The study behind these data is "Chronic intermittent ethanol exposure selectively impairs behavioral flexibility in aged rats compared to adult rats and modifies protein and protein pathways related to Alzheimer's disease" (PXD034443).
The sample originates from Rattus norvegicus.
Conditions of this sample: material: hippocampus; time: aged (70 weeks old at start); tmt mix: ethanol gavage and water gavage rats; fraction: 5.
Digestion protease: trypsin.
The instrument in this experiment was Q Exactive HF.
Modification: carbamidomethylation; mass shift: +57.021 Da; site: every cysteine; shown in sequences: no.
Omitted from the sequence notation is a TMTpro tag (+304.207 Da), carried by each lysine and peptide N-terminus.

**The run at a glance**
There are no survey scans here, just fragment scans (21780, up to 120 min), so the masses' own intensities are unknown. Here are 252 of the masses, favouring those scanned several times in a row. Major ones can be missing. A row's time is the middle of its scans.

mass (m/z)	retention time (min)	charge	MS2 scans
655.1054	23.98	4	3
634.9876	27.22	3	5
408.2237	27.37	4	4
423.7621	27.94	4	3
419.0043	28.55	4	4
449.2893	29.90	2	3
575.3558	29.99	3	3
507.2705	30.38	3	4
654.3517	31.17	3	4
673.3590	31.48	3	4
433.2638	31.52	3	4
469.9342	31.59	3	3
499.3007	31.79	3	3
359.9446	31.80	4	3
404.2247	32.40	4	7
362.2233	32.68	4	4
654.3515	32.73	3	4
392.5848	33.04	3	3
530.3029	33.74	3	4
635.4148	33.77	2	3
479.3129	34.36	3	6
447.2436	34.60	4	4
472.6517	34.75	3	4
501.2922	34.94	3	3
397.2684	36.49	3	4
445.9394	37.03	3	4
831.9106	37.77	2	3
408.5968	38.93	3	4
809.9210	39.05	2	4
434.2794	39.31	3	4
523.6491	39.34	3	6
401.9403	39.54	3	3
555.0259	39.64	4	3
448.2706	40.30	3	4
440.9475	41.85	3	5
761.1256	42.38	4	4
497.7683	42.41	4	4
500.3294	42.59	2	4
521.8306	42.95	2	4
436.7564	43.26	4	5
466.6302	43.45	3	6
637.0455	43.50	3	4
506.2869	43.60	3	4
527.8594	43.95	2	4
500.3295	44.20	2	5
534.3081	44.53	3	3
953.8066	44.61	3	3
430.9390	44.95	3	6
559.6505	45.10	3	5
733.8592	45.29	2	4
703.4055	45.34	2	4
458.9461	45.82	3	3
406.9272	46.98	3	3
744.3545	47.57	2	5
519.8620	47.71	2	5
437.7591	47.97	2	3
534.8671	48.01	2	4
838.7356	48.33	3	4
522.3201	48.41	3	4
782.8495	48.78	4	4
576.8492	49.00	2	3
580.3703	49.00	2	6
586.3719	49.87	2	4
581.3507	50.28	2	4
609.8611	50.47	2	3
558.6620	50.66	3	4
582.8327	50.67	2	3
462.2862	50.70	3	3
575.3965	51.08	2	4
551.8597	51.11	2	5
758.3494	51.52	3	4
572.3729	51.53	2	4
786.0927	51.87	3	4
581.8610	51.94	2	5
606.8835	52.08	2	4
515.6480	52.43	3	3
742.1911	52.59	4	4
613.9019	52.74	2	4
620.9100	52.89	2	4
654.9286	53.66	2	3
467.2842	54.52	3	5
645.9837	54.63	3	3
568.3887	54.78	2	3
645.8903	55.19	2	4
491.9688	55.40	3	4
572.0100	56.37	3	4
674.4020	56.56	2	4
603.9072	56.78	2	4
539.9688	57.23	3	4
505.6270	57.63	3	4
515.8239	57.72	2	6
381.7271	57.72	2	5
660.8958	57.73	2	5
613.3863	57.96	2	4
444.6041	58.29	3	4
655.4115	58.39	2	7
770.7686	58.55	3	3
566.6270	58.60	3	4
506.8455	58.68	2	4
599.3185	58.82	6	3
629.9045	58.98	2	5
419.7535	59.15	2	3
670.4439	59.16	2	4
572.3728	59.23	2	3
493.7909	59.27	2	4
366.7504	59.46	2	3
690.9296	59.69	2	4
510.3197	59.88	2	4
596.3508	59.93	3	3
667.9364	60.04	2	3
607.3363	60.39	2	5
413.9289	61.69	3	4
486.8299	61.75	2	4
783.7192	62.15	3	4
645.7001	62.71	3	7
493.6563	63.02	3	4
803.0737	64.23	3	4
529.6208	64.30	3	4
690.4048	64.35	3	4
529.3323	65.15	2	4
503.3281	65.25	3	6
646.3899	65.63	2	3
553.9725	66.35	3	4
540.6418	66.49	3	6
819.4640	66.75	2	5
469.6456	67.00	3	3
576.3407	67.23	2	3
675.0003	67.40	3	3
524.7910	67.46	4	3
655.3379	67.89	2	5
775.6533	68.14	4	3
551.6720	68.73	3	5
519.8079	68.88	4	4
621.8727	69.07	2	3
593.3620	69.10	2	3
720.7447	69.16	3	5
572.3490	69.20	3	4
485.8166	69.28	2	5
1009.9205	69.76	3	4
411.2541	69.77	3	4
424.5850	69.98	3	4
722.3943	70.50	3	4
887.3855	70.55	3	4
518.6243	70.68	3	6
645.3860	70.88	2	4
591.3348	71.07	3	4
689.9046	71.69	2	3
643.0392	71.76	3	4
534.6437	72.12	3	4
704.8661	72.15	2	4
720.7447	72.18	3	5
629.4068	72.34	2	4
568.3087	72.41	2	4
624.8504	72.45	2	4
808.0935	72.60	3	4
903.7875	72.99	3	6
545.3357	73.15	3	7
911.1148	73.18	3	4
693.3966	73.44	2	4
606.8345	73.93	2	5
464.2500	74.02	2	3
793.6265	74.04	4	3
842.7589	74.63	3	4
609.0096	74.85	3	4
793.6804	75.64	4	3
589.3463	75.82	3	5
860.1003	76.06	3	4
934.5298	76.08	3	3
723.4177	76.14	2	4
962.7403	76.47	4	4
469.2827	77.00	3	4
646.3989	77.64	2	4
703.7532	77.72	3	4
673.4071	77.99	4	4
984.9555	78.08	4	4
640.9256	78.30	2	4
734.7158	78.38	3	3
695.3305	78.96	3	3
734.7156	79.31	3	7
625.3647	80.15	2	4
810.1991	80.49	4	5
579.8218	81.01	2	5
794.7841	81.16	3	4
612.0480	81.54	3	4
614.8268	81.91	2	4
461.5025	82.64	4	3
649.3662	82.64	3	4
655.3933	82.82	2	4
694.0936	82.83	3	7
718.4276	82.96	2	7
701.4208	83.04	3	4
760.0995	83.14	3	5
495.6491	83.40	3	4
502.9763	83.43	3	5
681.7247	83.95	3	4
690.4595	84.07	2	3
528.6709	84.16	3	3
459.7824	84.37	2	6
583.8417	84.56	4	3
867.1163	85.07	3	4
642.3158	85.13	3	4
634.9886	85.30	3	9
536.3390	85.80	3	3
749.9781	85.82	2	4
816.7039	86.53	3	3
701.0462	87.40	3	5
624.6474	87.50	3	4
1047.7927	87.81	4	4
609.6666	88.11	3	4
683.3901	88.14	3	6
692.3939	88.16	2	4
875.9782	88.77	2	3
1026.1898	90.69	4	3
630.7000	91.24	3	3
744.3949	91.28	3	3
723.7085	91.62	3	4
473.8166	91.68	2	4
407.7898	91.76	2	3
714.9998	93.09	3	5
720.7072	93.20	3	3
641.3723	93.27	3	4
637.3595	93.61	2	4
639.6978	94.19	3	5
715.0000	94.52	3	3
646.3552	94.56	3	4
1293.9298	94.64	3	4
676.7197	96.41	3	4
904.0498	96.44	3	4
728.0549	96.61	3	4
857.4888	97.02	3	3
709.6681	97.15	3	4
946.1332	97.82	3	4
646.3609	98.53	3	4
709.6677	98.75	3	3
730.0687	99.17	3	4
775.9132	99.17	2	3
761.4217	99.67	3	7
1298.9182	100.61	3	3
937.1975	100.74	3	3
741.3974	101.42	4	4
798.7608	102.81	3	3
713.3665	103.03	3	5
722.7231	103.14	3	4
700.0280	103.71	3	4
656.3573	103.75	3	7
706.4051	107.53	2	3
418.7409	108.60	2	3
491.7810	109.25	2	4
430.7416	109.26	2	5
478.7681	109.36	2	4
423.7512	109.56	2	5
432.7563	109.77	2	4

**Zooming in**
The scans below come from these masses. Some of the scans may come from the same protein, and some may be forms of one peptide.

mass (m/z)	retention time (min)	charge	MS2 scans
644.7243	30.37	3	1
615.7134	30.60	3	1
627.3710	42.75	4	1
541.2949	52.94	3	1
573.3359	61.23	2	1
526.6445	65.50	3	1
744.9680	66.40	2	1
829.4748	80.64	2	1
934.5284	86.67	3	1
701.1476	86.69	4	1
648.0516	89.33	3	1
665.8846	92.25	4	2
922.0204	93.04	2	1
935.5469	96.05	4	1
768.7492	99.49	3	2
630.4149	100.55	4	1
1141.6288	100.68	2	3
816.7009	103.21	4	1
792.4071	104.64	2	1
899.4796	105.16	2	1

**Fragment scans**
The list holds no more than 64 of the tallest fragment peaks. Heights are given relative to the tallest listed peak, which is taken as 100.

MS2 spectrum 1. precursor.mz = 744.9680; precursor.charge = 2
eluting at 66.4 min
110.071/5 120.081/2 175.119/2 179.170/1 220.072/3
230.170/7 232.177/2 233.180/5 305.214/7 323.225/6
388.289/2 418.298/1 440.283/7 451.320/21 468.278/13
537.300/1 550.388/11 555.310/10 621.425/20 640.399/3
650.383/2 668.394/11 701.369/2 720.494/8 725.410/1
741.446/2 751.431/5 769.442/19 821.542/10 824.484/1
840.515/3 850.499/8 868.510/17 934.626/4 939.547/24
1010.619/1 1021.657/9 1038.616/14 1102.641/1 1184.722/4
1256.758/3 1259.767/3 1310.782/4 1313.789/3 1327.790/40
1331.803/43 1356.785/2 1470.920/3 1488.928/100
Plausible peptides: {"YSLTVAVK": "99%"}
Assigned peaks:
| m/z | ion |
|---|---|
| 451.320 | y1 +K |
| 550.388 | y2 +V |
| 621.425 | y3 +A |
| 720.494 | y4 +V |
| 821.542 | y5 +T |
| 934.626 | y6 +L |
| 1021.657 | y7 +S |
| 468.278 | b1 +Y |
| 555.310 | b2 +S |
| 668.394 | b3 +L |
| 769.442 | b4 +T |
| 868.510 | b5 +V |
| 939.547 | b6 +A |
| 1038.616 | b7 +V |
| 537.300 | b2-H2O |
| 650.383 | b3-H2O |
| 751.431 | b4-H2O |
| 850.499 | b5-H2O |
| 440.283 | a1 |
| 640.399 | a3 |
| 741.446 | a4 |
| 840.515 | a5 |
| 1010.619 | a7 |
| 1488.928 | prec |
| 305.214 | cleaved tag |

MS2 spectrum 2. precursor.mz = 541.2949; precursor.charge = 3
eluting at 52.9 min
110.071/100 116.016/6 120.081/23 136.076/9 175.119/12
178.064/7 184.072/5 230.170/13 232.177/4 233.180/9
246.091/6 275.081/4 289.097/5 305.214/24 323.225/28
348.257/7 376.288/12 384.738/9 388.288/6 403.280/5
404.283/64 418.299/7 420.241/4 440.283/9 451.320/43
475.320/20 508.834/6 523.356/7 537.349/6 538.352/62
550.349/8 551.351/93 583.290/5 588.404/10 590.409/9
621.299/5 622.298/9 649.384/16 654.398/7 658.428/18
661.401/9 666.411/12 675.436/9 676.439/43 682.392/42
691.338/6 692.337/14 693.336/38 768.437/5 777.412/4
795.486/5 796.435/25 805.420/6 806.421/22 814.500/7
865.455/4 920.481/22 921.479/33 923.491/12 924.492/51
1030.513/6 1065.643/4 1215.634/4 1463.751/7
Plausible peptides: {"VFMNCQSK": "99%"}
Assigned peaks:
| m/z | ion |
|---|---|
| 451.320 | y1 +K |
| 538.352 | y2 +S |
| 666.411 | y3 +Q |
| 404.283 | b1 +V |
| 551.351 | b2 +F |
| 682.392 | b3 +M |
| 796.435 | b4 +N |
| 649.384 | y3-NH3 |
| 376.288 | a1 |
| 523.356 | a2 |
| 654.398 | a3 |
| 768.437 | a4 |
| 120.081 | Imm-F |
| 305.214 | cleaved tag |

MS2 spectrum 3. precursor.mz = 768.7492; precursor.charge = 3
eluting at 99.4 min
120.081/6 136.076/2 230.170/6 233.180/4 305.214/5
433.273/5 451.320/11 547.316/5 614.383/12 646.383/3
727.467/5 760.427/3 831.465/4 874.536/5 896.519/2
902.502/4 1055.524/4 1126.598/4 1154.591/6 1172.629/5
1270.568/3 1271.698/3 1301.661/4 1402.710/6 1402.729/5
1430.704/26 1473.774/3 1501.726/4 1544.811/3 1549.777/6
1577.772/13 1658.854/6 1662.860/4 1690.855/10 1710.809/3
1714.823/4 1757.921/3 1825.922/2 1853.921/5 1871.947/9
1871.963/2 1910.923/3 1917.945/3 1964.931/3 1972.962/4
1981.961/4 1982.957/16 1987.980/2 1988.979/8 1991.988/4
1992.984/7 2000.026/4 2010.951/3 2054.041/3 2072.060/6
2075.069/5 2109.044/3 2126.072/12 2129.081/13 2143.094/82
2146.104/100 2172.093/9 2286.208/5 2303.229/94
Plausible peptides: {"QNVNAAMVFEFLYK and a sodium ion in place of a proton (+21.982 Da), position not fixed by the fragments": "90%"}
Assigned peaks:
| m/z | ion |
|---|---|
| 451.320 | y1 +K |
| 614.383 | y2 +Y |
| 727.467 | y3 +L |
| 874.536 | y4 +F |
| 1172.629 | y6 +FE[Cation:Na] |
| 1271.698 | y7 +V |
| 1402.729 | y8 +M |
| 1473.774 | y9 +A |
| 1544.811 | y10 +A |
| 1658.854 | y11 +N |
| 1757.921 | y12 +V |
| 1871.963 | y13 +N |
| 433.273 | b1 +Q |
| 547.316 | b2 +N |
| 646.383 | b3 +V |
| 760.427 | b4 +N |
| 831.465 | b5 +A |
| 902.502 | b6 +A |
| 1430.704 | b10 |
| 1577.772 | b11 +F |
| 1690.855 | b12 +L |
| 1853.921 | b13 +Y |
| 1402.710 | a10 |
| 1549.777 | a11 |
| 1662.860 | a12 |
| 1825.922 | a13 |
| 120.081 | Imm-F |
| 136.076 | Imm-Y |
| 305.214 | cleaved tag |

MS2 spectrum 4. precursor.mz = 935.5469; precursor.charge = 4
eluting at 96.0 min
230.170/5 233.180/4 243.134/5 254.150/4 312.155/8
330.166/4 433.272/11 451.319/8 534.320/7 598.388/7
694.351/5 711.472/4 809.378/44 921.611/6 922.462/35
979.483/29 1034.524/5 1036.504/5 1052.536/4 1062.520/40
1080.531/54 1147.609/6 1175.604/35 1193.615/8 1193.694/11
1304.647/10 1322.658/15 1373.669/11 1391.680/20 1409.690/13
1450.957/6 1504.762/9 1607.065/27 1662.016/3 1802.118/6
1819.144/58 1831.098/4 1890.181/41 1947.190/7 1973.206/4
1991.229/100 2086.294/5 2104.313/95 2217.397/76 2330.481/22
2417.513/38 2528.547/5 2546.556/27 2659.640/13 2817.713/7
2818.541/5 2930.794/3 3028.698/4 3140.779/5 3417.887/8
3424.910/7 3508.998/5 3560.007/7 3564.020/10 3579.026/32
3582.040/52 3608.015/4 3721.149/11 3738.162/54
Plausible peptides: {"QTCDLGTLESLLLTAPDRPKPLLFK": "99%"}
Assigned peaks:
| m/z | ion |
|---|---|
| 451.319 | y1 +K |
| 598.388 | y2 +F |
| 711.472 | y3 +L |
| 921.611 | y5 +PL |
| 1450.957 | y7 +PK |
| 1607.065 | y8 +R |
| 1819.144 | y10 +PD |
| 1890.181 | y11 +A |
| 1991.229 | y12 +T |
| 2104.313 | y13 +L |
| 2217.397 | y14 +L |
| 2330.481 | y15 +L |
| 2417.513 | y16 +S |
| 2546.556 | y17 +E |
| 2659.640 | y18 +L |
| 2817.713 | y20 +GT |
| 2930.794 | y21 +L |
| 433.272 | b1 +Q |
| 534.320 | b2 +T |
| 694.351 | b3 +C |
| 809.378 | b4 +D |
| 922.462 | b5 +L |
| 979.483 | b6 +G |
| 1080.531 | b7 +T |
| 1193.615 | b8 +L |
| 1322.658 | b9 +E |
| 1409.690 | b10 +S |
| 2818.541 | b20 |
| 3028.698 | b22 +PL |
| 1802.118 | y10-NH3 |
| 1973.206 | y12-H2O |
| 2086.294 | y13-H2O |
| 2528.547 | y17-H2O |
| 1062.520 | b7-H2O |
| 1175.604 | b8-H2O |
| 1304.647 | b9-H2O |
| 1391.680 | b10-H2O |
| 1504.762 | b11-H2O |
| 1052.536 | a7 |
| 243.134 | internal LE |
| 312.155 | internal LES-H2O |
| 330.166 | internal LES |

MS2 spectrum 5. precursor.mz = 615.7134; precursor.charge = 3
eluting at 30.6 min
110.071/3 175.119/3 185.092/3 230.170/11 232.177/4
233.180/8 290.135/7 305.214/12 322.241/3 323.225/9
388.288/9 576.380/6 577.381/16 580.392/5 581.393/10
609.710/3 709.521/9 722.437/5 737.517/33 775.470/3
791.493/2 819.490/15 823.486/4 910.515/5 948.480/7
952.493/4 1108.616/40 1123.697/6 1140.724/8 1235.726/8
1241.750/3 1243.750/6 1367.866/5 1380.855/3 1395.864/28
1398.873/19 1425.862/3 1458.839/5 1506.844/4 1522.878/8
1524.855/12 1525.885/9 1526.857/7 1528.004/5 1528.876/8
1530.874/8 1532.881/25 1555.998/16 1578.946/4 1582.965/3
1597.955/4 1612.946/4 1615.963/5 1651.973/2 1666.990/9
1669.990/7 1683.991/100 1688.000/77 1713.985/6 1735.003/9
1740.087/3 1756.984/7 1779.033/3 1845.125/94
Plausible peptides: {"KPTSTKPSS": "99%"}
Assigned peaks:
| m/z | ion |
|---|---|
| 290.135 | y3 +PSS |
| 722.437 | y4 +K |
| 823.486 | y5 +T |
| 910.515 | y6 +S |
| 1108.616 | y8 +PT |
| 737.517 | b1 +K |
| 1123.697 | b5 |
| 1555.998 | b6 +K |
| 1740.087 | b8 +PS |
| 709.521 | a1 |
| 1528.004 | a6 |
| 609.710 | prec-H2O+++ |
| 1845.125 | prec |
| 305.214 | cleaved tag |

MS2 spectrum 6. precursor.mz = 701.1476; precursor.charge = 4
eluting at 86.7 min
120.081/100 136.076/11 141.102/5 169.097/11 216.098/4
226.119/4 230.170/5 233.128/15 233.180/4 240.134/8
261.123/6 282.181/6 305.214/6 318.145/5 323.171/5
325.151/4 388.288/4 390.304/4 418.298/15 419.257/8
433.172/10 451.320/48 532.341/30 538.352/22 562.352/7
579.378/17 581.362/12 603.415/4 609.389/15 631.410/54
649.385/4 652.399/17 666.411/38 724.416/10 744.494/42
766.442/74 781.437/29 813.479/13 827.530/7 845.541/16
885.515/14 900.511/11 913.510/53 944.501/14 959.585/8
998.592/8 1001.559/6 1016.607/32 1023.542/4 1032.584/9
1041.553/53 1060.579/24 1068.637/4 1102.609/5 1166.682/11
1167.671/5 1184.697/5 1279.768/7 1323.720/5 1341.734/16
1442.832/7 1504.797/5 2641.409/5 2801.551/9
Plausible peptides: {"NLVLTNGPALYPAATTSFSQK": "99%"}
Assigned peaks:
| m/z | ion |
|---|---|
| 451.320 | y1 +K |
| 579.378 | y2 +Q |
| 666.411 | y3 +S |
| 813.479 | y4 +F |
| 900.511 | y5 +S |
| 1001.559 | y6 +T |
| 1102.609 | y7 +T |
| 1341.734 | y10 +PAA |
| 1504.797 | y11 +Y |
| 419.257 | b1 +N |
| 532.341 | b2 +L |
| 631.410 | b3 +V |
| 744.494 | b4 +L |
| 845.541 | b5 +T |
| 959.585 | b6 +N |
| 1016.607 | b7 +G |
| 1184.697 | b9 +PA |
| 562.352 | y2-NH3 |
| 649.385 | y3-NH3 |
| 1323.720 | y10-H2O |
| 827.530 | b5-H2O |
| 998.592 | b7-H2O |
| 1166.682 | b9-H2O |
| 1167.671 | b9-NH3 |
| 1279.768 | b10-H2O |
| 1442.832 | b11-H2O |
| 603.415 | a3 |
| 141.102 | internal PA-CO |
| 169.097 | internal PA |
| 216.098 | internal TN |
| 226.119 | internal GPA |
| 233.128 | internal YP-CO |
| 240.134 | internal PAA |
| 261.123 | internal YP |
| 282.181 | internal PAL |
| 120.081 | Imm-F |
| 136.076 | Imm-Y |
| 305.214 | cleaved tag |
Probable second peptide in the scan: IYANFFPYGDASK/3 at m/z 701.05, with y2 538.352, b2 581.362, y3 609.389, b3 652.399, y4 724.416, b4 766.442, y5 781.437, b5 913.510, y6 944.501, y7 1041.553, b6 1060.579

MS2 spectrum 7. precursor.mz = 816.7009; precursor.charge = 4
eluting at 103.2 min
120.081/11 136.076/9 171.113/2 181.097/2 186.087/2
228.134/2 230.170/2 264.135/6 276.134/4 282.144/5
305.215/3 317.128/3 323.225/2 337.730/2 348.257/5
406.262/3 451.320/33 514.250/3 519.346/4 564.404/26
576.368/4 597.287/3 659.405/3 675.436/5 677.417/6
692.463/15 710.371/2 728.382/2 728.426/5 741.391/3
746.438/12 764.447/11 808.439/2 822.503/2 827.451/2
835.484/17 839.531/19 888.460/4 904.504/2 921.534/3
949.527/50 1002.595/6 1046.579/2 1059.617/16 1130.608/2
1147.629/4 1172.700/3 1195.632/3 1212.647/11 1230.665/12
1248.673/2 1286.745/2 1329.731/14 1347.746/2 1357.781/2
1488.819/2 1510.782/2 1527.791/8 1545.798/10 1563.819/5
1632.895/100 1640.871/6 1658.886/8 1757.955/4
Plausible peptides: {"TLGTSANPTTVDTIVMANLGYFQLK": "99%"}
Assigned peaks:
| m/z | ion |
|---|---|
| 451.320 | y1 +K |
| 564.404 | y2 +L |
| 692.463 | y3 +Q |
| 839.531 | y4 +F |
| 1002.595 | y5 +Y |
| 1059.617 | y6 +G |
| 1172.700 | y7 +L |
| 1286.745 | y8 +N |
| 1357.781 | y9 +A |
| 1488.819 | y10 +M |
| 406.262 | b1 +T |
| 519.346 | b2 +L |
| 576.368 | b3 +G |
| 677.417 | b4 +T |
| 764.447 | b5 +S |
| 835.484 | b6 +A |
| 949.527 | b7 +N |
| 1046.579 | b8 +P |
| 1147.629 | b9 +T |
| 1248.673 | b10 +T |
| 1347.746 | b11 +V |
| 1563.819 | b13 +DT |
| 675.436 | y3-NH3 |
| 822.503 | y4-NH3 |
| 659.405 | b4-H2O |
| 746.438 | b5-H2O |
| 1130.608 | b9-NH3 |
| 1230.665 | b10-H2O |
| 1329.731 | b11-H2O |
| 1545.798 | b13-H2O |
| 1658.886 | b14-H2O |
| 1757.955 | b15-H2O |
| 921.534 | a7 |
| 171.113 | internal LG |
| 186.087 | internal AN |
| 228.134 | internal NL |
| 276.134 | internal FQ |
| 317.128 | internal MAN |
| 514.250 | internal PTTVD |
| 120.081 | Imm-F |
| 136.076 | Imm-Y |
| 305.215 | cleaved tag |

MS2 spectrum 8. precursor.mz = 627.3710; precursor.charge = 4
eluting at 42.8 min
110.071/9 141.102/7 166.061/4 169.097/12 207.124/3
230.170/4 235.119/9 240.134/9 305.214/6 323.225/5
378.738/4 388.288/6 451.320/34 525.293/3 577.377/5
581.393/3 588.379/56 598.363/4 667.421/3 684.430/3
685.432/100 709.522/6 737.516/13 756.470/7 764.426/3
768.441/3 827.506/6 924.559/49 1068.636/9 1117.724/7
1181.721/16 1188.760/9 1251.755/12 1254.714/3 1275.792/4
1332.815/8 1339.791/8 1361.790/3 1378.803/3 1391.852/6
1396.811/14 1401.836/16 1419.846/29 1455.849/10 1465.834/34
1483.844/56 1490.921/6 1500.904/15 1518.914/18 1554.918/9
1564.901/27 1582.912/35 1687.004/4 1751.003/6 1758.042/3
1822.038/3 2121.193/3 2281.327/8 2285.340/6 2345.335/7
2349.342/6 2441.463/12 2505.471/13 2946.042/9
Plausible peptides: {"KPM[Oxidation]SLASGSVPAAPHK": "99%"}
Assigned peaks:
| m/z | ion |
|---|---|
| 451.320 | y1 +K |
| 588.379 | y2 +H |
| 685.432 | y3 +P |
| 756.470 | y4 +A |
| 378.738 | y4++ |
| 827.506 | y5 +A |
| 924.559 | y6 +P |
| 1254.714 | y10 |
| 737.516 | b1 +K |
| 1068.636 | b4 +PM[Oxidation]S |
| 1181.721 | b5 +L |
| 1339.791 | b7 +AS |
| 1396.811 | b8 +G |
| 1483.844 | b9 +S |
| 1582.912 | b10 +V |
| 1751.003 | b12 +PA |
| 1822.038 | b13 +A |
| 667.421 | y3-H2O |
| 1117.724 | b5-CH4SO |
| 1188.760 | b6-CH4SO |
| 1275.792 | b7-CH4SO |
| 1332.815 | b8-CH4SO |
| 1378.803 | b8-H2O |
| 1419.846 | b9-CH4SO |
| 1465.834 | b9-H2O |
| 1518.914 | b10-CH4SO |
| 1564.901 | b10-H2O |
| 1687.004 | b12-CH4SO |
| 1758.042 | b13-CH4SO |
| 709.522 | a1 |
| 1455.849 | a9 |
| 1554.918 | a10 |
| 141.102 | internal PA-CO |
| 169.097 | internal PA |
| 207.124 | internal PH-CO |
| 235.119 | internal PH |
| 240.134 | internal PAA |
| 110.071 | Imm-H |
| 305.214 | cleaved tag |

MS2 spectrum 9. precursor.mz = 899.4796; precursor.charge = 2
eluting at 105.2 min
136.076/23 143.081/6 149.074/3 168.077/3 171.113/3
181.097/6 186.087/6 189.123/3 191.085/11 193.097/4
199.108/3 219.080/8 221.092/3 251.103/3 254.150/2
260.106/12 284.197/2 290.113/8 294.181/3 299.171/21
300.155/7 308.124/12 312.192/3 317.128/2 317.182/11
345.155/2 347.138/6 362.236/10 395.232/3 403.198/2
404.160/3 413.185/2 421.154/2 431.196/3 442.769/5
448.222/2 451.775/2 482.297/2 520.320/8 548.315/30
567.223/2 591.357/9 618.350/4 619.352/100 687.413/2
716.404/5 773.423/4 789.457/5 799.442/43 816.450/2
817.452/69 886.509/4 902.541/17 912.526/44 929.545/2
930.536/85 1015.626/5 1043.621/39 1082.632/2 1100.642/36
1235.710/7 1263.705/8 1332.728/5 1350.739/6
Plausible peptides: {"GWAPTLIGYSMQGL": "99%"}
Assigned peaks:
| m/z | ion |
|---|---|
| 189.123 | y2 +GL |
| 317.182 | y3 +Q |
| 448.222 | y4 +M |
| 362.236 | b1 +G |
| 548.315 | b2 +W |
| 619.352 | b3 +A |
| 716.404 | b4 +P |
| 817.452 | b5 +T |
| 930.536 | b6 +L |
| 1043.621 | b7 +I |
| 1100.642 | b8 +G |
| 1263.705 | b9 +Y |
| 1350.739 | b10 +S |
| 171.113 | y2-H2O |
| 299.171 | y3-H2O |
| 300.155 | y3-NH3 |
| 431.196 | y4-NH3 |
| 799.442 | b5-H2O |
| 912.526 | b6-H2O |
| 1082.632 | b8-H2O |
| 1332.728 | b10-H2O |
| 520.320 | a2 |
| 591.357 | a3 |
| 789.457 | a5 |
| 902.541 | a6 |
| 1015.626 | a7 |
| 1235.710 | a9 |
| 181.097 | internal PT-H2O |
| 186.087 | internal QG |
| 191.085 | internal SM-CO |
| 193.097 | internal GY-CO |
| 199.108 | internal PT |
| 219.080 | internal SM |
| 221.092 | internal GY |
| 251.103 | internal YS |
| 260.106 | internal MQ |
| 284.197 | internal LIG |
| 290.113 | internal GYS-H2O |
| 294.181 | internal PTL-H2O |
| 308.124 | internal GYS |
| 312.192 | internal PTL |
| 317.128 | internal MQG |
| 347.138 | internal SMQ |
| 404.160 | internal SMQG |
| 482.297 | internal PTLIG |
| 136.076 | Imm-Y |

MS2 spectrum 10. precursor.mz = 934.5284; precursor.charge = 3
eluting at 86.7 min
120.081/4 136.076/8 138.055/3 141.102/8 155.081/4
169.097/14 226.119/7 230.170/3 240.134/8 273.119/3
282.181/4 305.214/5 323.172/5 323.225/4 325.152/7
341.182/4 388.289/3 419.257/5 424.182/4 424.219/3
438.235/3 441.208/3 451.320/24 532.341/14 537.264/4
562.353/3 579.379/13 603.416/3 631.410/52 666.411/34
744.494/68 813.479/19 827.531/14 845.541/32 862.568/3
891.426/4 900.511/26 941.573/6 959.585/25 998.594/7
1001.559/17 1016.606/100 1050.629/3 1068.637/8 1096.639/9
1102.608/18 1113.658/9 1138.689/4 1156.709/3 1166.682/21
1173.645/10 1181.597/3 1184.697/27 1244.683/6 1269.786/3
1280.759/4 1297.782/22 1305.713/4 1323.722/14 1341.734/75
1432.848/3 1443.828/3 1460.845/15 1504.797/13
Same neutral mass as scan 6, in a different charge state and at about the same time. Shared peaks include scan 6's y2, y3, y4, y5, y6, y7, y10 and y11.
Plausible peptides: {"NLVLTNGPALYPAATTSFSQK": "99%"}
Assigned peaks:
| m/z | ion |
|---|---|
| 451.320 | y1 +K |
| 579.379 | y2 +Q |
| 666.411 | y3 +S |
| 813.479 | y4 +F |
| 900.511 | y5 +S |
| 1001.559 | y6 +T |
| 1102.608 | y7 +T |
| 1173.645 | y8 +A |
| 1244.683 | y9 +A |
| 1341.734 | y10 +P |
| 1504.797 | y11 +Y |
| 419.257 | b1 +N |
| 532.341 | b2 +L |
| 631.410 | b3 +V |
| 744.494 | b4 +L |
| 845.541 | b5 +T |
| 959.585 | b6 +N |
| 1016.606 | b7 +G |
| 1113.658 | b8 +P |
| 1184.697 | b9 +A |
| 1297.782 | b10 +L |
| 1460.845 | b11 +Y |
| 562.353 | y2-NH3 |
| 1323.722 | y10-H2O |
| 827.531 | b5-H2O |
| 941.573 | b6-H2O |
| 998.594 | b7-H2O |
| 1096.639 | b8-NH3 |
| 1166.682 | b9-H2O |
| 1280.759 | b10-NH3 |
| 1443.828 | b11-NH3 |
| 603.416 | a3 |
| 1156.709 | a9 |
| 1269.786 | a10 |
| 1432.848 | a11 |
| 141.102 | internal PA-CO |
| 155.081 | internal GP |
| 169.097 | internal PA |
| 226.119 | internal GPA |
| 240.134 | internal PAA |
| 273.119 | internal TNG |
| 282.181 | internal PAL |
| 341.182 | internal PAAT |
| 120.081 | Imm-F |
| 136.076 | Imm-Y |
| 305.214 | cleaved tag |

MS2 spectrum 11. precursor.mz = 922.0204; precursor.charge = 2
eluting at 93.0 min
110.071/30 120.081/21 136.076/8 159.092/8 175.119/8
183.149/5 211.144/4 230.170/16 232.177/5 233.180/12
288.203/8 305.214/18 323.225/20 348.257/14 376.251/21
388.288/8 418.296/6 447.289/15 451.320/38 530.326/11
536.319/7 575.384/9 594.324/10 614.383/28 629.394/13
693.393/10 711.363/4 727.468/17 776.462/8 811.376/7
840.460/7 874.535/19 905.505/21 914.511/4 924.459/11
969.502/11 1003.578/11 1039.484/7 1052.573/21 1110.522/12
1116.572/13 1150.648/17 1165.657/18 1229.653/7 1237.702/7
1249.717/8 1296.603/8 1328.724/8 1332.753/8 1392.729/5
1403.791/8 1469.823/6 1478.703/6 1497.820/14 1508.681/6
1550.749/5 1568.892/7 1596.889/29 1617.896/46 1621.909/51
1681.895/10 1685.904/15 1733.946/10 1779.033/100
Compared with scan 3, the neutral mass is about 461.20 Da lighter. Recurring here: scan 3's y1, y2, y3 and y4. Moved by the same mass: that scan's b10 to 969.502 (b6 here), b11 to 1116.572 (b7 here), b12 to 1229.653 (b8 here), b13 to 1392.729 (b9 here).
Plausible peptides: {"AAM[Oxidation]VFEFLYK": "99%"}
Assigned peaks:
| m/z | ion |
|---|---|
| 451.320 | y1 +K |
| 614.383 | y2 +Y |
| 727.468 | y3 +L |
| 874.535 | y4 +F |
| 1003.578 | y5 +E |
| 1150.648 | y6 +F |
| 1249.717 | y7 +V |
| 376.251 | b1 +A |
| 447.289 | b2 +A |
| 594.324 | b3 +M[Oxidation] |
| 693.393 | b4 +V |
| 840.460 | b5 +F |
| 969.502 | b6 +E |
| 1116.572 | b7 +F |
| 1229.653 | b8 +L |
| 1392.729 | b9 +Y |
| 1332.753 | y8-CH4SO |
| 1403.791 | y9-CH4SO |
| 530.326 | b3-CH4SO |
| 629.394 | b4-CH4SO |
| 776.462 | b5-CH4SO |
| 905.505 | b6-CH4SO |
| 1052.573 | b7-CH4SO |
| 1165.657 | b8-CH4SO |
| 1328.724 | b9-CH4SO |
| 348.257 | a1 |
| 120.081 | Imm-F |
| 136.076 | Imm-Y |
| 305.214 | cleaved tag |

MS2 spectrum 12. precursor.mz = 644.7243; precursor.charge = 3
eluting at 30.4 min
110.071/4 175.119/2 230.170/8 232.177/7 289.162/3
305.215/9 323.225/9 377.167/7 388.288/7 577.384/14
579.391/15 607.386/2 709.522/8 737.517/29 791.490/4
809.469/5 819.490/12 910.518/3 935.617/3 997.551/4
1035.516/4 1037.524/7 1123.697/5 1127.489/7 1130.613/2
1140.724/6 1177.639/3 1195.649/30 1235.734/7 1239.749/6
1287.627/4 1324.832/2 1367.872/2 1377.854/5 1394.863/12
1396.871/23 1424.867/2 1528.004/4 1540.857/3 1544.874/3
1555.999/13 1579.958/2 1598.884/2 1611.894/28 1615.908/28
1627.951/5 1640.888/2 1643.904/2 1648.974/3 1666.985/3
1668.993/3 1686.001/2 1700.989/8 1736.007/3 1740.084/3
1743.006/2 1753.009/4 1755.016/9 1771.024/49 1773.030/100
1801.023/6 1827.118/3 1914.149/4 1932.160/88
Against scan 5, the neutral mass is about 87.03 Da heavier. The peaks in common include scan 5's b1, b5, b6 and b8. Shifted by that mass: that scan's y3 to 377.167 (y4 here), y4 to 809.469 (y5 here), y5 to 910.518 (y6 here), y6 to 997.551 (y7 here), y8 to 1195.649 (y9 here).
Plausible peptides: {"KPTSTKPSSS": "99%"}
Assigned peaks:
| m/z | ion |
|---|---|
| 377.167 | y4 |
| 809.469 | y5 +K |
| 910.518 | y6 +T |
| 997.551 | y7 +S |
| 1195.649 | y9 +PT |
| 737.517 | b1 +K |
| 935.617 | b3 +PT |
| 1123.697 | b5 +ST |
| 1555.999 | b6 +K |
| 1740.084 | b8 +PS |
| 1827.118 | b9 +S |
| 1177.639 | y9-H2O |
| 709.522 | a1 |
| 1528.004 | a6 |
| 1932.160 | prec |
| 305.215 | cleaved tag |

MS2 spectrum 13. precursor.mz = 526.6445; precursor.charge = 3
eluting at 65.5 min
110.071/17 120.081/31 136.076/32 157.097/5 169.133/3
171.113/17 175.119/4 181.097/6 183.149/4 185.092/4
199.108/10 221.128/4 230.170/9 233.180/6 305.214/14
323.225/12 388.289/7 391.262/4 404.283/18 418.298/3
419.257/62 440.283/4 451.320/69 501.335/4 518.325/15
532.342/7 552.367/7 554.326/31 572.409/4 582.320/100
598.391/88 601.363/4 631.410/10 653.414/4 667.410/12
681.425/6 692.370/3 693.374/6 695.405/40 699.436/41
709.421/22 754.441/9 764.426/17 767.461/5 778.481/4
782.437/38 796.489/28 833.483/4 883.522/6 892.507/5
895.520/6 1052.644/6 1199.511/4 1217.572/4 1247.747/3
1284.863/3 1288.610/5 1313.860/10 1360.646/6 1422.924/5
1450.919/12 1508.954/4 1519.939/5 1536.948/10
Plausible peptides: {"NYLSPTFK": "99%"}
Assigned peaks:
| m/z | ion |
|---|---|
| 451.320 | y1 +K |
| 598.391 | y2 +F |
| 699.436 | y3 +T |
| 796.489 | y4 +P |
| 883.522 | y5 +S |
| 419.257 | b1 +N |
| 582.320 | b2 +Y |
| 695.405 | b3 +L |
| 782.437 | b4 +S |
| 681.425 | y3-H2O |
| 778.481 | y4-H2O |
| 764.426 | b4-H2O |
| 391.262 | a1 |
| 554.326 | a2 |
| 667.410 | a3 |
| 754.441 | a4 |
| 157.097 | internal SP-CO |
| 171.113 | internal PT-CO |
| 181.097 | internal PT-H2O |
| 185.092 | internal SP |
| 199.108 | internal PT |
| 120.081 | Imm-F |
| 136.076 | Imm-Y |
| 305.214 | cleaved tag |

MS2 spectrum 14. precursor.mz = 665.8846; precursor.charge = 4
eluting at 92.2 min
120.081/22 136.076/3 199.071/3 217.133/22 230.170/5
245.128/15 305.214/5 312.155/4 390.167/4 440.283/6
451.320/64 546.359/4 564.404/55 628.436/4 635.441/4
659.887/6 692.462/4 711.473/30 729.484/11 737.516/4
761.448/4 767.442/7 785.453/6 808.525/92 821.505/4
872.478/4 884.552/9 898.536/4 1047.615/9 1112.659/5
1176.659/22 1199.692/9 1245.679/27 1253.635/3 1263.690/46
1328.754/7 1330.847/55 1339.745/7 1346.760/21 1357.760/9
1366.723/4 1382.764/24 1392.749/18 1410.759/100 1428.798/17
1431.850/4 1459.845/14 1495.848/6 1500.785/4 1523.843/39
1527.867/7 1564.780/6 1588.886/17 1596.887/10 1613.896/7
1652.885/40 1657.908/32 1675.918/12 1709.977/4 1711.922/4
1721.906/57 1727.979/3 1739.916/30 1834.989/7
Plausible peptides: {"KM[Oxidation]YESFIESLPFLK": "99%"}
Assigned peaks:
| m/z | ion |
|---|---|
| 451.320 | y1 +K |
| 564.404 | y2 +L |
| 711.473 | y3 +F |
| 808.525 | y4 +P |
| 737.516 | b1 +K |
| 884.552 | b2 +M[Oxidation] |
| 1047.615 | b3 +Y |
| 1176.659 | b4 +E |
| 1263.690 | b5 +S |
| 1410.759 | b6 +F |
| 1523.843 | b7 +I |
| 1652.885 | b8 +E |
| 1739.916 | b9 +S |
| 1596.887 | y11-NH3 |
| 1112.659 | b4-CH4SO |
| 1199.692 | b5-CH4SO |
| 1245.679 | b5-H2O |
| 1346.760 | b6-CH4SO |
| 1392.749 | b6-H2O |
| 1459.845 | b7-CH4SO |
| 1588.886 | b8-CH4SO |
| 1675.918 | b9-CH4SO |
| 1721.906 | b9-H2O |
| 1834.989 | b10-H2O |
| 1382.764 | a6 |
| 1495.848 | a7 |
| 1711.922 | a9 |
| 217.133 | internal PF-CO |
| 245.128 | internal PF |
| 120.081 | Imm-F |
| 136.076 | Imm-Y |
| 305.214 | cleaved tag |

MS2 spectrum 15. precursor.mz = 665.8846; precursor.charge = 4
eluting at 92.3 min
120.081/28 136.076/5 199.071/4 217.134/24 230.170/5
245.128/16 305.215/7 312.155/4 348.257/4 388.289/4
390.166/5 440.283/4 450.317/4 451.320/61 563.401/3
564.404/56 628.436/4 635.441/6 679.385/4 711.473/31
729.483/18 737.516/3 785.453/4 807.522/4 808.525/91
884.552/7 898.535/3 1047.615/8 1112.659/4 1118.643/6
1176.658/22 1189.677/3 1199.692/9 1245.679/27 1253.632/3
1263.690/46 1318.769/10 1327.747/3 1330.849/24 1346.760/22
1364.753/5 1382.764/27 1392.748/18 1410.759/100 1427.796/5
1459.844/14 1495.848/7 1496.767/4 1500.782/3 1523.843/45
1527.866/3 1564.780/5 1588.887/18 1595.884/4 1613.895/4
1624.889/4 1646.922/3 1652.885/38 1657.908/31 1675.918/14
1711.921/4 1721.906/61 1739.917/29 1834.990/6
The same precursor as scan 14 and at about the same time. Shared peaks include scan 14's b6, b7, b8, b9, y1, y2, y3 and y4.
Plausible peptides: {"KM[Oxidation]YESFIESLPFLK": "99%"}
Assigned peaks:
| m/z | ion |
|---|---|
| 451.320 | y1 +K |
| 564.404 | y2 +L |
| 711.473 | y3 +F |
| 808.525 | y4 +P |
| 737.516 | b1 +K |
| 884.552 | b2 +M[Oxidation] |
| 1047.615 | b3 +Y |
| 1176.658 | b4 +E |
| 1263.690 | b5 +S |
| 1410.759 | b6 +F |
| 1523.843 | b7 +I |
| 1652.885 | b8 +E |
| 1739.917 | b9 +S |
| 1112.659 | b4-CH4SO |
| 1199.692 | b5-CH4SO |
| 1245.679 | b5-H2O |
| 1346.760 | b6-CH4SO |
| 1392.748 | b6-H2O |
| 1459.844 | b7-CH4SO |
| 1588.887 | b8-CH4SO |
| 1675.918 | b9-CH4SO |
| 1721.906 | b9-H2O |
| 1834.990 | b10-H2O |
| 1382.764 | a6 |
| 1495.848 | a7 |
| 1624.889 | a8 |
| 1711.921 | a9 |
| 217.134 | internal PF-CO |
| 245.128 | internal PF |
| 120.081 | Imm-F |
| 136.076 | Imm-Y |
| 305.215 | cleaved tag |

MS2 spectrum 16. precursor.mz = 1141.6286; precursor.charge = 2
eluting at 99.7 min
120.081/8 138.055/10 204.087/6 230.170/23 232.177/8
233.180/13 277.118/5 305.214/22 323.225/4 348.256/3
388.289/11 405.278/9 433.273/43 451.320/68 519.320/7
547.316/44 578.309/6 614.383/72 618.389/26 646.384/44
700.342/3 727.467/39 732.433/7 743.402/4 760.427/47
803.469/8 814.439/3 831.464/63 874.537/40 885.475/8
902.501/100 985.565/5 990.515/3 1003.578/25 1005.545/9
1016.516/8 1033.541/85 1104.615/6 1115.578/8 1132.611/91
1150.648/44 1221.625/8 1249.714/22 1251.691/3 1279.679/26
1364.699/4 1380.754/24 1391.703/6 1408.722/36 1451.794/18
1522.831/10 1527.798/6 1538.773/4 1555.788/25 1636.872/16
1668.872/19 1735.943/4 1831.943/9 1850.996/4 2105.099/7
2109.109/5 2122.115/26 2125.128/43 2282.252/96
Relative to scan 3, this peptide measures about 21.98 Da lighter. Recurring here: that scan's b3, b4, b5, b6, y1, y2, y3 and y4. Moved by the same mass: scan 3's b10 to 1408.722, b11 to 1555.788, b12 to 1668.872, b13 to 1831.943, y6 to 1150.648.
Plausible peptides: {"QNVNAAMVFEFLYK": "99%"}
Assigned peaks:
| m/z | ion |
|---|---|
| 451.320 | y1 +K |
| 614.383 | y2 +Y |
| 727.467 | y3 +L |
| 874.537 | y4 +F |
| 1003.578 | y5 +E |
| 1150.648 | y6 +F |
| 1249.714 | y7 +V |
| 1380.754 | y8 +M |
| 1451.794 | y9 +A |
| 1522.831 | y10 +A |
| 1636.872 | y11 +N |
| 1735.943 | y12 +V |
| 433.273 | b1 +Q |
| 547.316 | b2 +N |
| 646.384 | b3 +V |
| 760.427 | b4 +N |
| 831.464 | b5 +A |
| 902.501 | b6 +A |
| 1033.541 | b7 +M |
| 1132.611 | b8 +V |
| 1279.679 | b9 +F |
| 1408.722 | b10 +E |
| 1555.788 | b11 +F |
| 1668.872 | b12 +L |
| 1831.943 | b13 +Y |
| 985.565 | y5-H2O |
| 743.402 | b4-NH3 |
| 814.439 | b5-NH3 |
| 885.475 | b6-NH3 |
| 1016.516 | b7-NH3 |
| 1115.578 | b8-NH3 |
| 1391.703 | b10-NH3 |
| 1538.773 | b11-NH3 |
| 405.278 | a1 |
| 519.320 | a2 |
| 618.389 | a3 |
| 732.433 | a4 |
| 803.469 | a5 |
| 1005.545 | a7 |
| 1104.615 | a8 |
| 1251.691 | a9 |
| 1527.798 | a11 |
| 2282.252 | prec |
| 277.118 | internal FE |
| 120.081 | Imm-F |
| 305.214 | cleaved tag |

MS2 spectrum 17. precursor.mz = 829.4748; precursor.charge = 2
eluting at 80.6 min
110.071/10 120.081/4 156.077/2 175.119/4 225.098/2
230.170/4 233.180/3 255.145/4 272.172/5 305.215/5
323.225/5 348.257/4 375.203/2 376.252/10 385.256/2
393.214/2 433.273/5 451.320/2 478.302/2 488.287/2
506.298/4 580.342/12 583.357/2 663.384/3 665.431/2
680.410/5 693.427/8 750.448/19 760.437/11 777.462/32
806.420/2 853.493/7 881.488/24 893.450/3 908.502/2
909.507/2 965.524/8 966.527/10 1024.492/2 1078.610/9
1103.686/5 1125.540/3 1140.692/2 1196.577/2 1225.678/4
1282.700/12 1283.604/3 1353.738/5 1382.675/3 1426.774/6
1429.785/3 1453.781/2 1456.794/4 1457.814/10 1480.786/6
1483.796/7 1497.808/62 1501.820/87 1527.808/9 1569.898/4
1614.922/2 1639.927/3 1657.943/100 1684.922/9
Plausible peptides: {"AGFIGMPPPTLPR": "99%"}
Assigned peaks:
| m/z | ion |
|---|---|
| 175.119 | y1 +R |
| 272.172 | y2 +P |
| 385.256 | y3 +L |
| 583.357 | y5 +PT |
| 680.410 | y6 +P |
| 777.462 | y7 +P |
| 908.502 | y8 +M |
| 965.524 | y9 +G |
| 1078.610 | y10 +I |
| 1225.678 | y11 +F |
| 1282.700 | y12 +G |
| 376.252 | b1 +A |
| 433.273 | b2 +G |
| 580.342 | b3 +F |
| 693.427 | b4 +I |
| 750.448 | b5 +G |
| 881.488 | b6 +M |
| 255.145 | y2-NH3 |
| 663.384 | y6-NH3 |
| 760.437 | y7-NH3 |
| 348.257 | a1 |
| 665.431 | a4 |
| 853.493 | a6 |
| 1657.943 | prec |
| 375.203 | internal GFIG |
| 393.214 | internal PPPT |
| 506.298 | internal PPPTL |
| 120.081 | Imm-F |
| 305.215 | cleaved tag |
| 909.507 | y8 isotope |

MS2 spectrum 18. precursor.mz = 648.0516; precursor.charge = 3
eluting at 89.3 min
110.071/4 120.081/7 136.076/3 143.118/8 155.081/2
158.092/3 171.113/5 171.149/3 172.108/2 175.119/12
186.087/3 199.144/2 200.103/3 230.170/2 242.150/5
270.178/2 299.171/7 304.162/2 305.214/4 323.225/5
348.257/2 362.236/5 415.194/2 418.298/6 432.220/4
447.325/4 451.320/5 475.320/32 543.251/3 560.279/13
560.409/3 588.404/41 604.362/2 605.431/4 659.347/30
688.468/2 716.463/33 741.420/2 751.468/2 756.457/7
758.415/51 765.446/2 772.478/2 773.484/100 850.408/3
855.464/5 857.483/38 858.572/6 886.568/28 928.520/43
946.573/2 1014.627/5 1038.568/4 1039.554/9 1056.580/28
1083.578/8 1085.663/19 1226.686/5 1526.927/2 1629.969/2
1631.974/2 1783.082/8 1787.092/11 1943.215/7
Plausible peptides: {"GLLQGLQAVVVQQER": "99%"}
Assigned peaks:
| m/z | ion |
|---|---|
| 175.119 | y1 +R |
| 304.162 | y2 +E |
| 432.220 | y3 +Q |
| 560.279 | y4 +Q |
| 659.347 | y5 +V |
| 758.415 | y6 +V |
| 857.483 | y7 +V |
| 928.520 | y8 +A |
| 1056.580 | y9 +Q |
| 1226.686 | y11 +GL |
| 362.236 | b1 +G |
| 475.320 | b2 +L |
| 588.404 | b3 +L |
| 716.463 | b4 +Q |
| 773.484 | b5 +G |
| 886.568 | b6 +L |
| 1014.627 | b7 +Q |
| 1085.663 | b8 +A |
| 158.092 | y1-NH3 |
| 415.194 | y3-NH3 |
| 543.251 | y4-NH3 |
| 1038.568 | y9-H2O |
| 1039.554 | y9-NH3 |
| 756.457 | b5-NH3 |
| 447.325 | a2 |
| 560.409 | a3 |
| 688.468 | a4 |
| 858.572 | a6 |
| 143.118 | internal GL-CO |
| 171.113 | internal GL |
| 171.149 | internal VV-CO |
| 172.108 | internal QA-CO |
| 186.087 | internal QG |
| 199.144 | internal VV |
| 200.103 | internal QA |
| 242.150 | internal LQ |
| 299.171 | internal LQG |
| 305.214 | cleaved tag |

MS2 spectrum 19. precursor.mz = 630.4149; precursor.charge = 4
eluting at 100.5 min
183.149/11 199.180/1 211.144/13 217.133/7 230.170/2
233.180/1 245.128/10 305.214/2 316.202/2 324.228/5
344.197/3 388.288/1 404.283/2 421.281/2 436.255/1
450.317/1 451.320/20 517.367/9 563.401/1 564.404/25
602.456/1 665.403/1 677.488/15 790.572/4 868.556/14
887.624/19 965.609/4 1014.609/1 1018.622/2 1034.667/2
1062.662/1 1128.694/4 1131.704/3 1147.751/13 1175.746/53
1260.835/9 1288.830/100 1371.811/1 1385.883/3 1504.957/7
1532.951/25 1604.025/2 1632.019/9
Plausible peptides: {"MKPPLIPFVPLILK": "99%"}
Assigned peaks:
| m/z | ion |
|---|---|
| 451.320 | y1 +K |
| 564.404 | y2 +L |
| 677.488 | y3 +I |
| 790.572 | y4 +L |
| 887.624 | y5 +P |
| 436.255 | b1 +M |
| 868.556 | b2 +K |
| 965.609 | b3 +P |
| 1062.662 | b4 +P |
| 1175.746 | b5 +L |
| 1288.830 | b6 +I |
| 1385.883 | b7 +P |
| 1532.951 | b8 +F |
| 1632.019 | b9 +V |
| 1034.667 | b13++ |
| 1147.751 | a5 |
| 1260.835 | a6 |
| 1504.957 | a8 |
| 1604.025 | a9 |
| 183.149 | internal PL-CO |
| 211.144 | internal PL |
| 217.133 | internal PF-CO |
| 245.128 | internal PF |
| 324.228 | internal PLI |
| 344.197 | internal PFV |
| 421.281 | internal PPLI |
| 665.403 | internal PPLIPF |
| 305.214 | cleaved tag |

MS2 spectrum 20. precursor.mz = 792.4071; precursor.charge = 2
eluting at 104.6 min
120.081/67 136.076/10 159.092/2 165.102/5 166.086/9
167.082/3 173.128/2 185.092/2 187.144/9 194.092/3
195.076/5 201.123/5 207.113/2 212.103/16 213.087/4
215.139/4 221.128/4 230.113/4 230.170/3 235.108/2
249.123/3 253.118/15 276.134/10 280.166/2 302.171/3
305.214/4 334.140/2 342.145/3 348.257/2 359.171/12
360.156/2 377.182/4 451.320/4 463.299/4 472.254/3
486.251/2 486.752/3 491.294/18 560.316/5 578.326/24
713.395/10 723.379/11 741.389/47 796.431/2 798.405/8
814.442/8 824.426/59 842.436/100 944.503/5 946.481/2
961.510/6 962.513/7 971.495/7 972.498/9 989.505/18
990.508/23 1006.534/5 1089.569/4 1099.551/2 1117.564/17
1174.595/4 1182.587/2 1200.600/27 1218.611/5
Plausible peptides: {"WSYTFQTLSF": "99%"}
Assigned peaks:
| m/z | ion |
|---|---|
| 166.086 | y1 +F |
| 253.118 | y2 +S |
| 491.294 | b1 +W |
| 578.326 | b2 +S |
| 741.389 | b3 +Y |
| 842.436 | b4 +T |
| 989.505 | b5 +F |
| 1117.564 | b6 +Q |
| 1218.611 | b7 +T |
| 235.108 | y2-H2O |
| 560.316 | b2-H2O |
| 723.379 | b3-H2O |
| 824.426 | b4-H2O |
| 971.495 | b5-H2O |
| 1099.551 | b6-H2O |
| 1200.600 | b7-H2O |
| 463.299 | a1 |
| 713.395 | a3 |
| 814.442 | a4 |
| 961.510 | a5 |
| 1089.569 | a6 |
| 173.128 | internal LS-CO |
| 187.144 | internal TL-CO |
| 201.123 | internal LS |
| 212.103 | internal QT-H2O |
| 215.139 | internal TL |
| 221.128 | internal TF-CO |
| 230.113 | internal QT |
| 249.123 | internal TF |
| 276.134 | internal FQ |
| 302.171 | internal TLS |
| 359.171 | internal TFQ-H2O |
| 377.182 | internal TFQ |
| 120.081 | Imm-F |
| 136.076 | Imm-Y |
| 159.092 | Imm-W |
| 305.214 | cleaved tag |
| 962.513 | a5 isotope |

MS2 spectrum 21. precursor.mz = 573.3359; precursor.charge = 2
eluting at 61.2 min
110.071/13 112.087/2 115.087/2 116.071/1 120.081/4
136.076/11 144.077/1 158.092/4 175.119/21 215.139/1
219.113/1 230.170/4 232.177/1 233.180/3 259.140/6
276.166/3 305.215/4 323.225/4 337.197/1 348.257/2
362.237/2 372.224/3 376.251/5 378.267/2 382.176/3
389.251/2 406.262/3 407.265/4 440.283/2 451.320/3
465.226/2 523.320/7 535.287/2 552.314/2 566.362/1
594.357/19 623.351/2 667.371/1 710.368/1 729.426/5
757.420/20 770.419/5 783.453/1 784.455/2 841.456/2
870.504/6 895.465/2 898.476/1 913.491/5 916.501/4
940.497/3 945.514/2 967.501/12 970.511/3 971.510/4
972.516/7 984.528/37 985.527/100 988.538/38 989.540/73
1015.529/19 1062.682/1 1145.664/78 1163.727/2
Plausible peptides: {"AFAYLTR": "99%"}
Assigned peaks:
| m/z | ion |
|---|---|
| 175.119 | y1 +R |
| 276.166 | y2 +T |
| 389.251 | y3 +L |
| 552.314 | y4 +Y |
| 623.351 | y5 +A |
| 770.419 | y6 +F |
| 376.251 | b1 +A |
| 523.320 | b2 +F |
| 594.357 | b3 +A |
| 757.420 | b4 +Y |
| 870.504 | b5 +L |
| 158.092 | y1-NH3 |
| 259.140 | y2-NH3 |
| 372.224 | y3-NH3 |
| 535.287 | y4-NH3 |
| 348.257 | a1 |
| 566.362 | a3 |
| 729.426 | a4 |
| 1145.664 | prec |
| 382.176 | internal FAY |
| 112.087 | Imm-R-NH3 |
| 120.081 | Imm-F |
| 136.076 | Imm-Y |
| 305.215 | cleaved tag |

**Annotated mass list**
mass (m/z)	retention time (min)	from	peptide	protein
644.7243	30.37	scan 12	KPTSTKPSSS	Map4
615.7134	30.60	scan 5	KPTSTKPSS	Map4
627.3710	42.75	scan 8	KPM[Oxidation]SLASGSVPAAPHK	Map4
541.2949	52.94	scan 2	VFMNCQSK	Uggt1
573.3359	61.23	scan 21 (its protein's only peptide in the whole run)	AFAYLTR	Epm2aip1 (rests on one peptide)
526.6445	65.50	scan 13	NYLSPTFK	Uggt1
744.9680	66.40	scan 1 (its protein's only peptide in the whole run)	YSLTVAVK	Abl2 (rests on one peptide)
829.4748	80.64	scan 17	AGFIGMPPPTLPR	Arhgef2
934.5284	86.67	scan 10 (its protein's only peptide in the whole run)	NLVLTNGPALYPAATTSFSQK	Fam163b (rests on one peptide)
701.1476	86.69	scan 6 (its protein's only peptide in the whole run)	NLVLTNGPALYPAATTSFSQK	Fam163b (rests on one peptide)
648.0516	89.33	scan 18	GLLQGLQAVVVQQER	Arhgef2
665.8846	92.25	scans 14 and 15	KM[Oxidation]YESFIESLPFLK	Prkar2b
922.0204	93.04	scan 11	AAM[Oxidation]VFEFLYK	Ap2m1
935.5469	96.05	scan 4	QTCDLGTLESLLLTAPDRPKPLLFK	Uggt1
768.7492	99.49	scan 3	QNVNAAMVFEFLYK with a sodium ion in place of a proton (+21.982 Da) (unlocalised)	Ap2m1
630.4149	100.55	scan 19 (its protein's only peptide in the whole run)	MKPPLIPFVPLILK	Rapgefl1 (rests on one peptide)
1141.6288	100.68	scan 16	QNVNAAMVFEFLYK	Ap2m1
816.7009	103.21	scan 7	TLGTSANPTTVDTIVMANLGYFQLK	Uggt1
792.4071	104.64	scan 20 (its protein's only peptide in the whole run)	WSYTFQTLSF	Dguok (rests on one peptide)
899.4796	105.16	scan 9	GWAPTLIGYSMQGL	Slc25a3

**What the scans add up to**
- Scans 2, 4, 7 and 13: 4 peptides of UDP-glucose:glycoprotein glucosyltransferase 1 (Uggt1, Q9JLA3). These scans cover residues 157-181, 1020-1027, 1133-1157 and 1293-1300 of its 1551 residues.
- Scans 3, 11 and 16: 2 peptides of AP-2 complex subunit mu (Ap2m1, P84092). These scans cover residues 71-84 of its 435 residues.
- Scans 5, 8 and 12: 3 peptides of Microtubule-associated protein 4 (Map4, Q5M7W5). These scans cover residues 711-726 and 881-890 of its 1057 residues.
- Scans 17 and 18: 2 peptides of Rho guanine nucleotide exchange factor 2 (Arhgef2, Q5FVC2). These scans cover residues 627-639 and 746-760 of its 985 residues.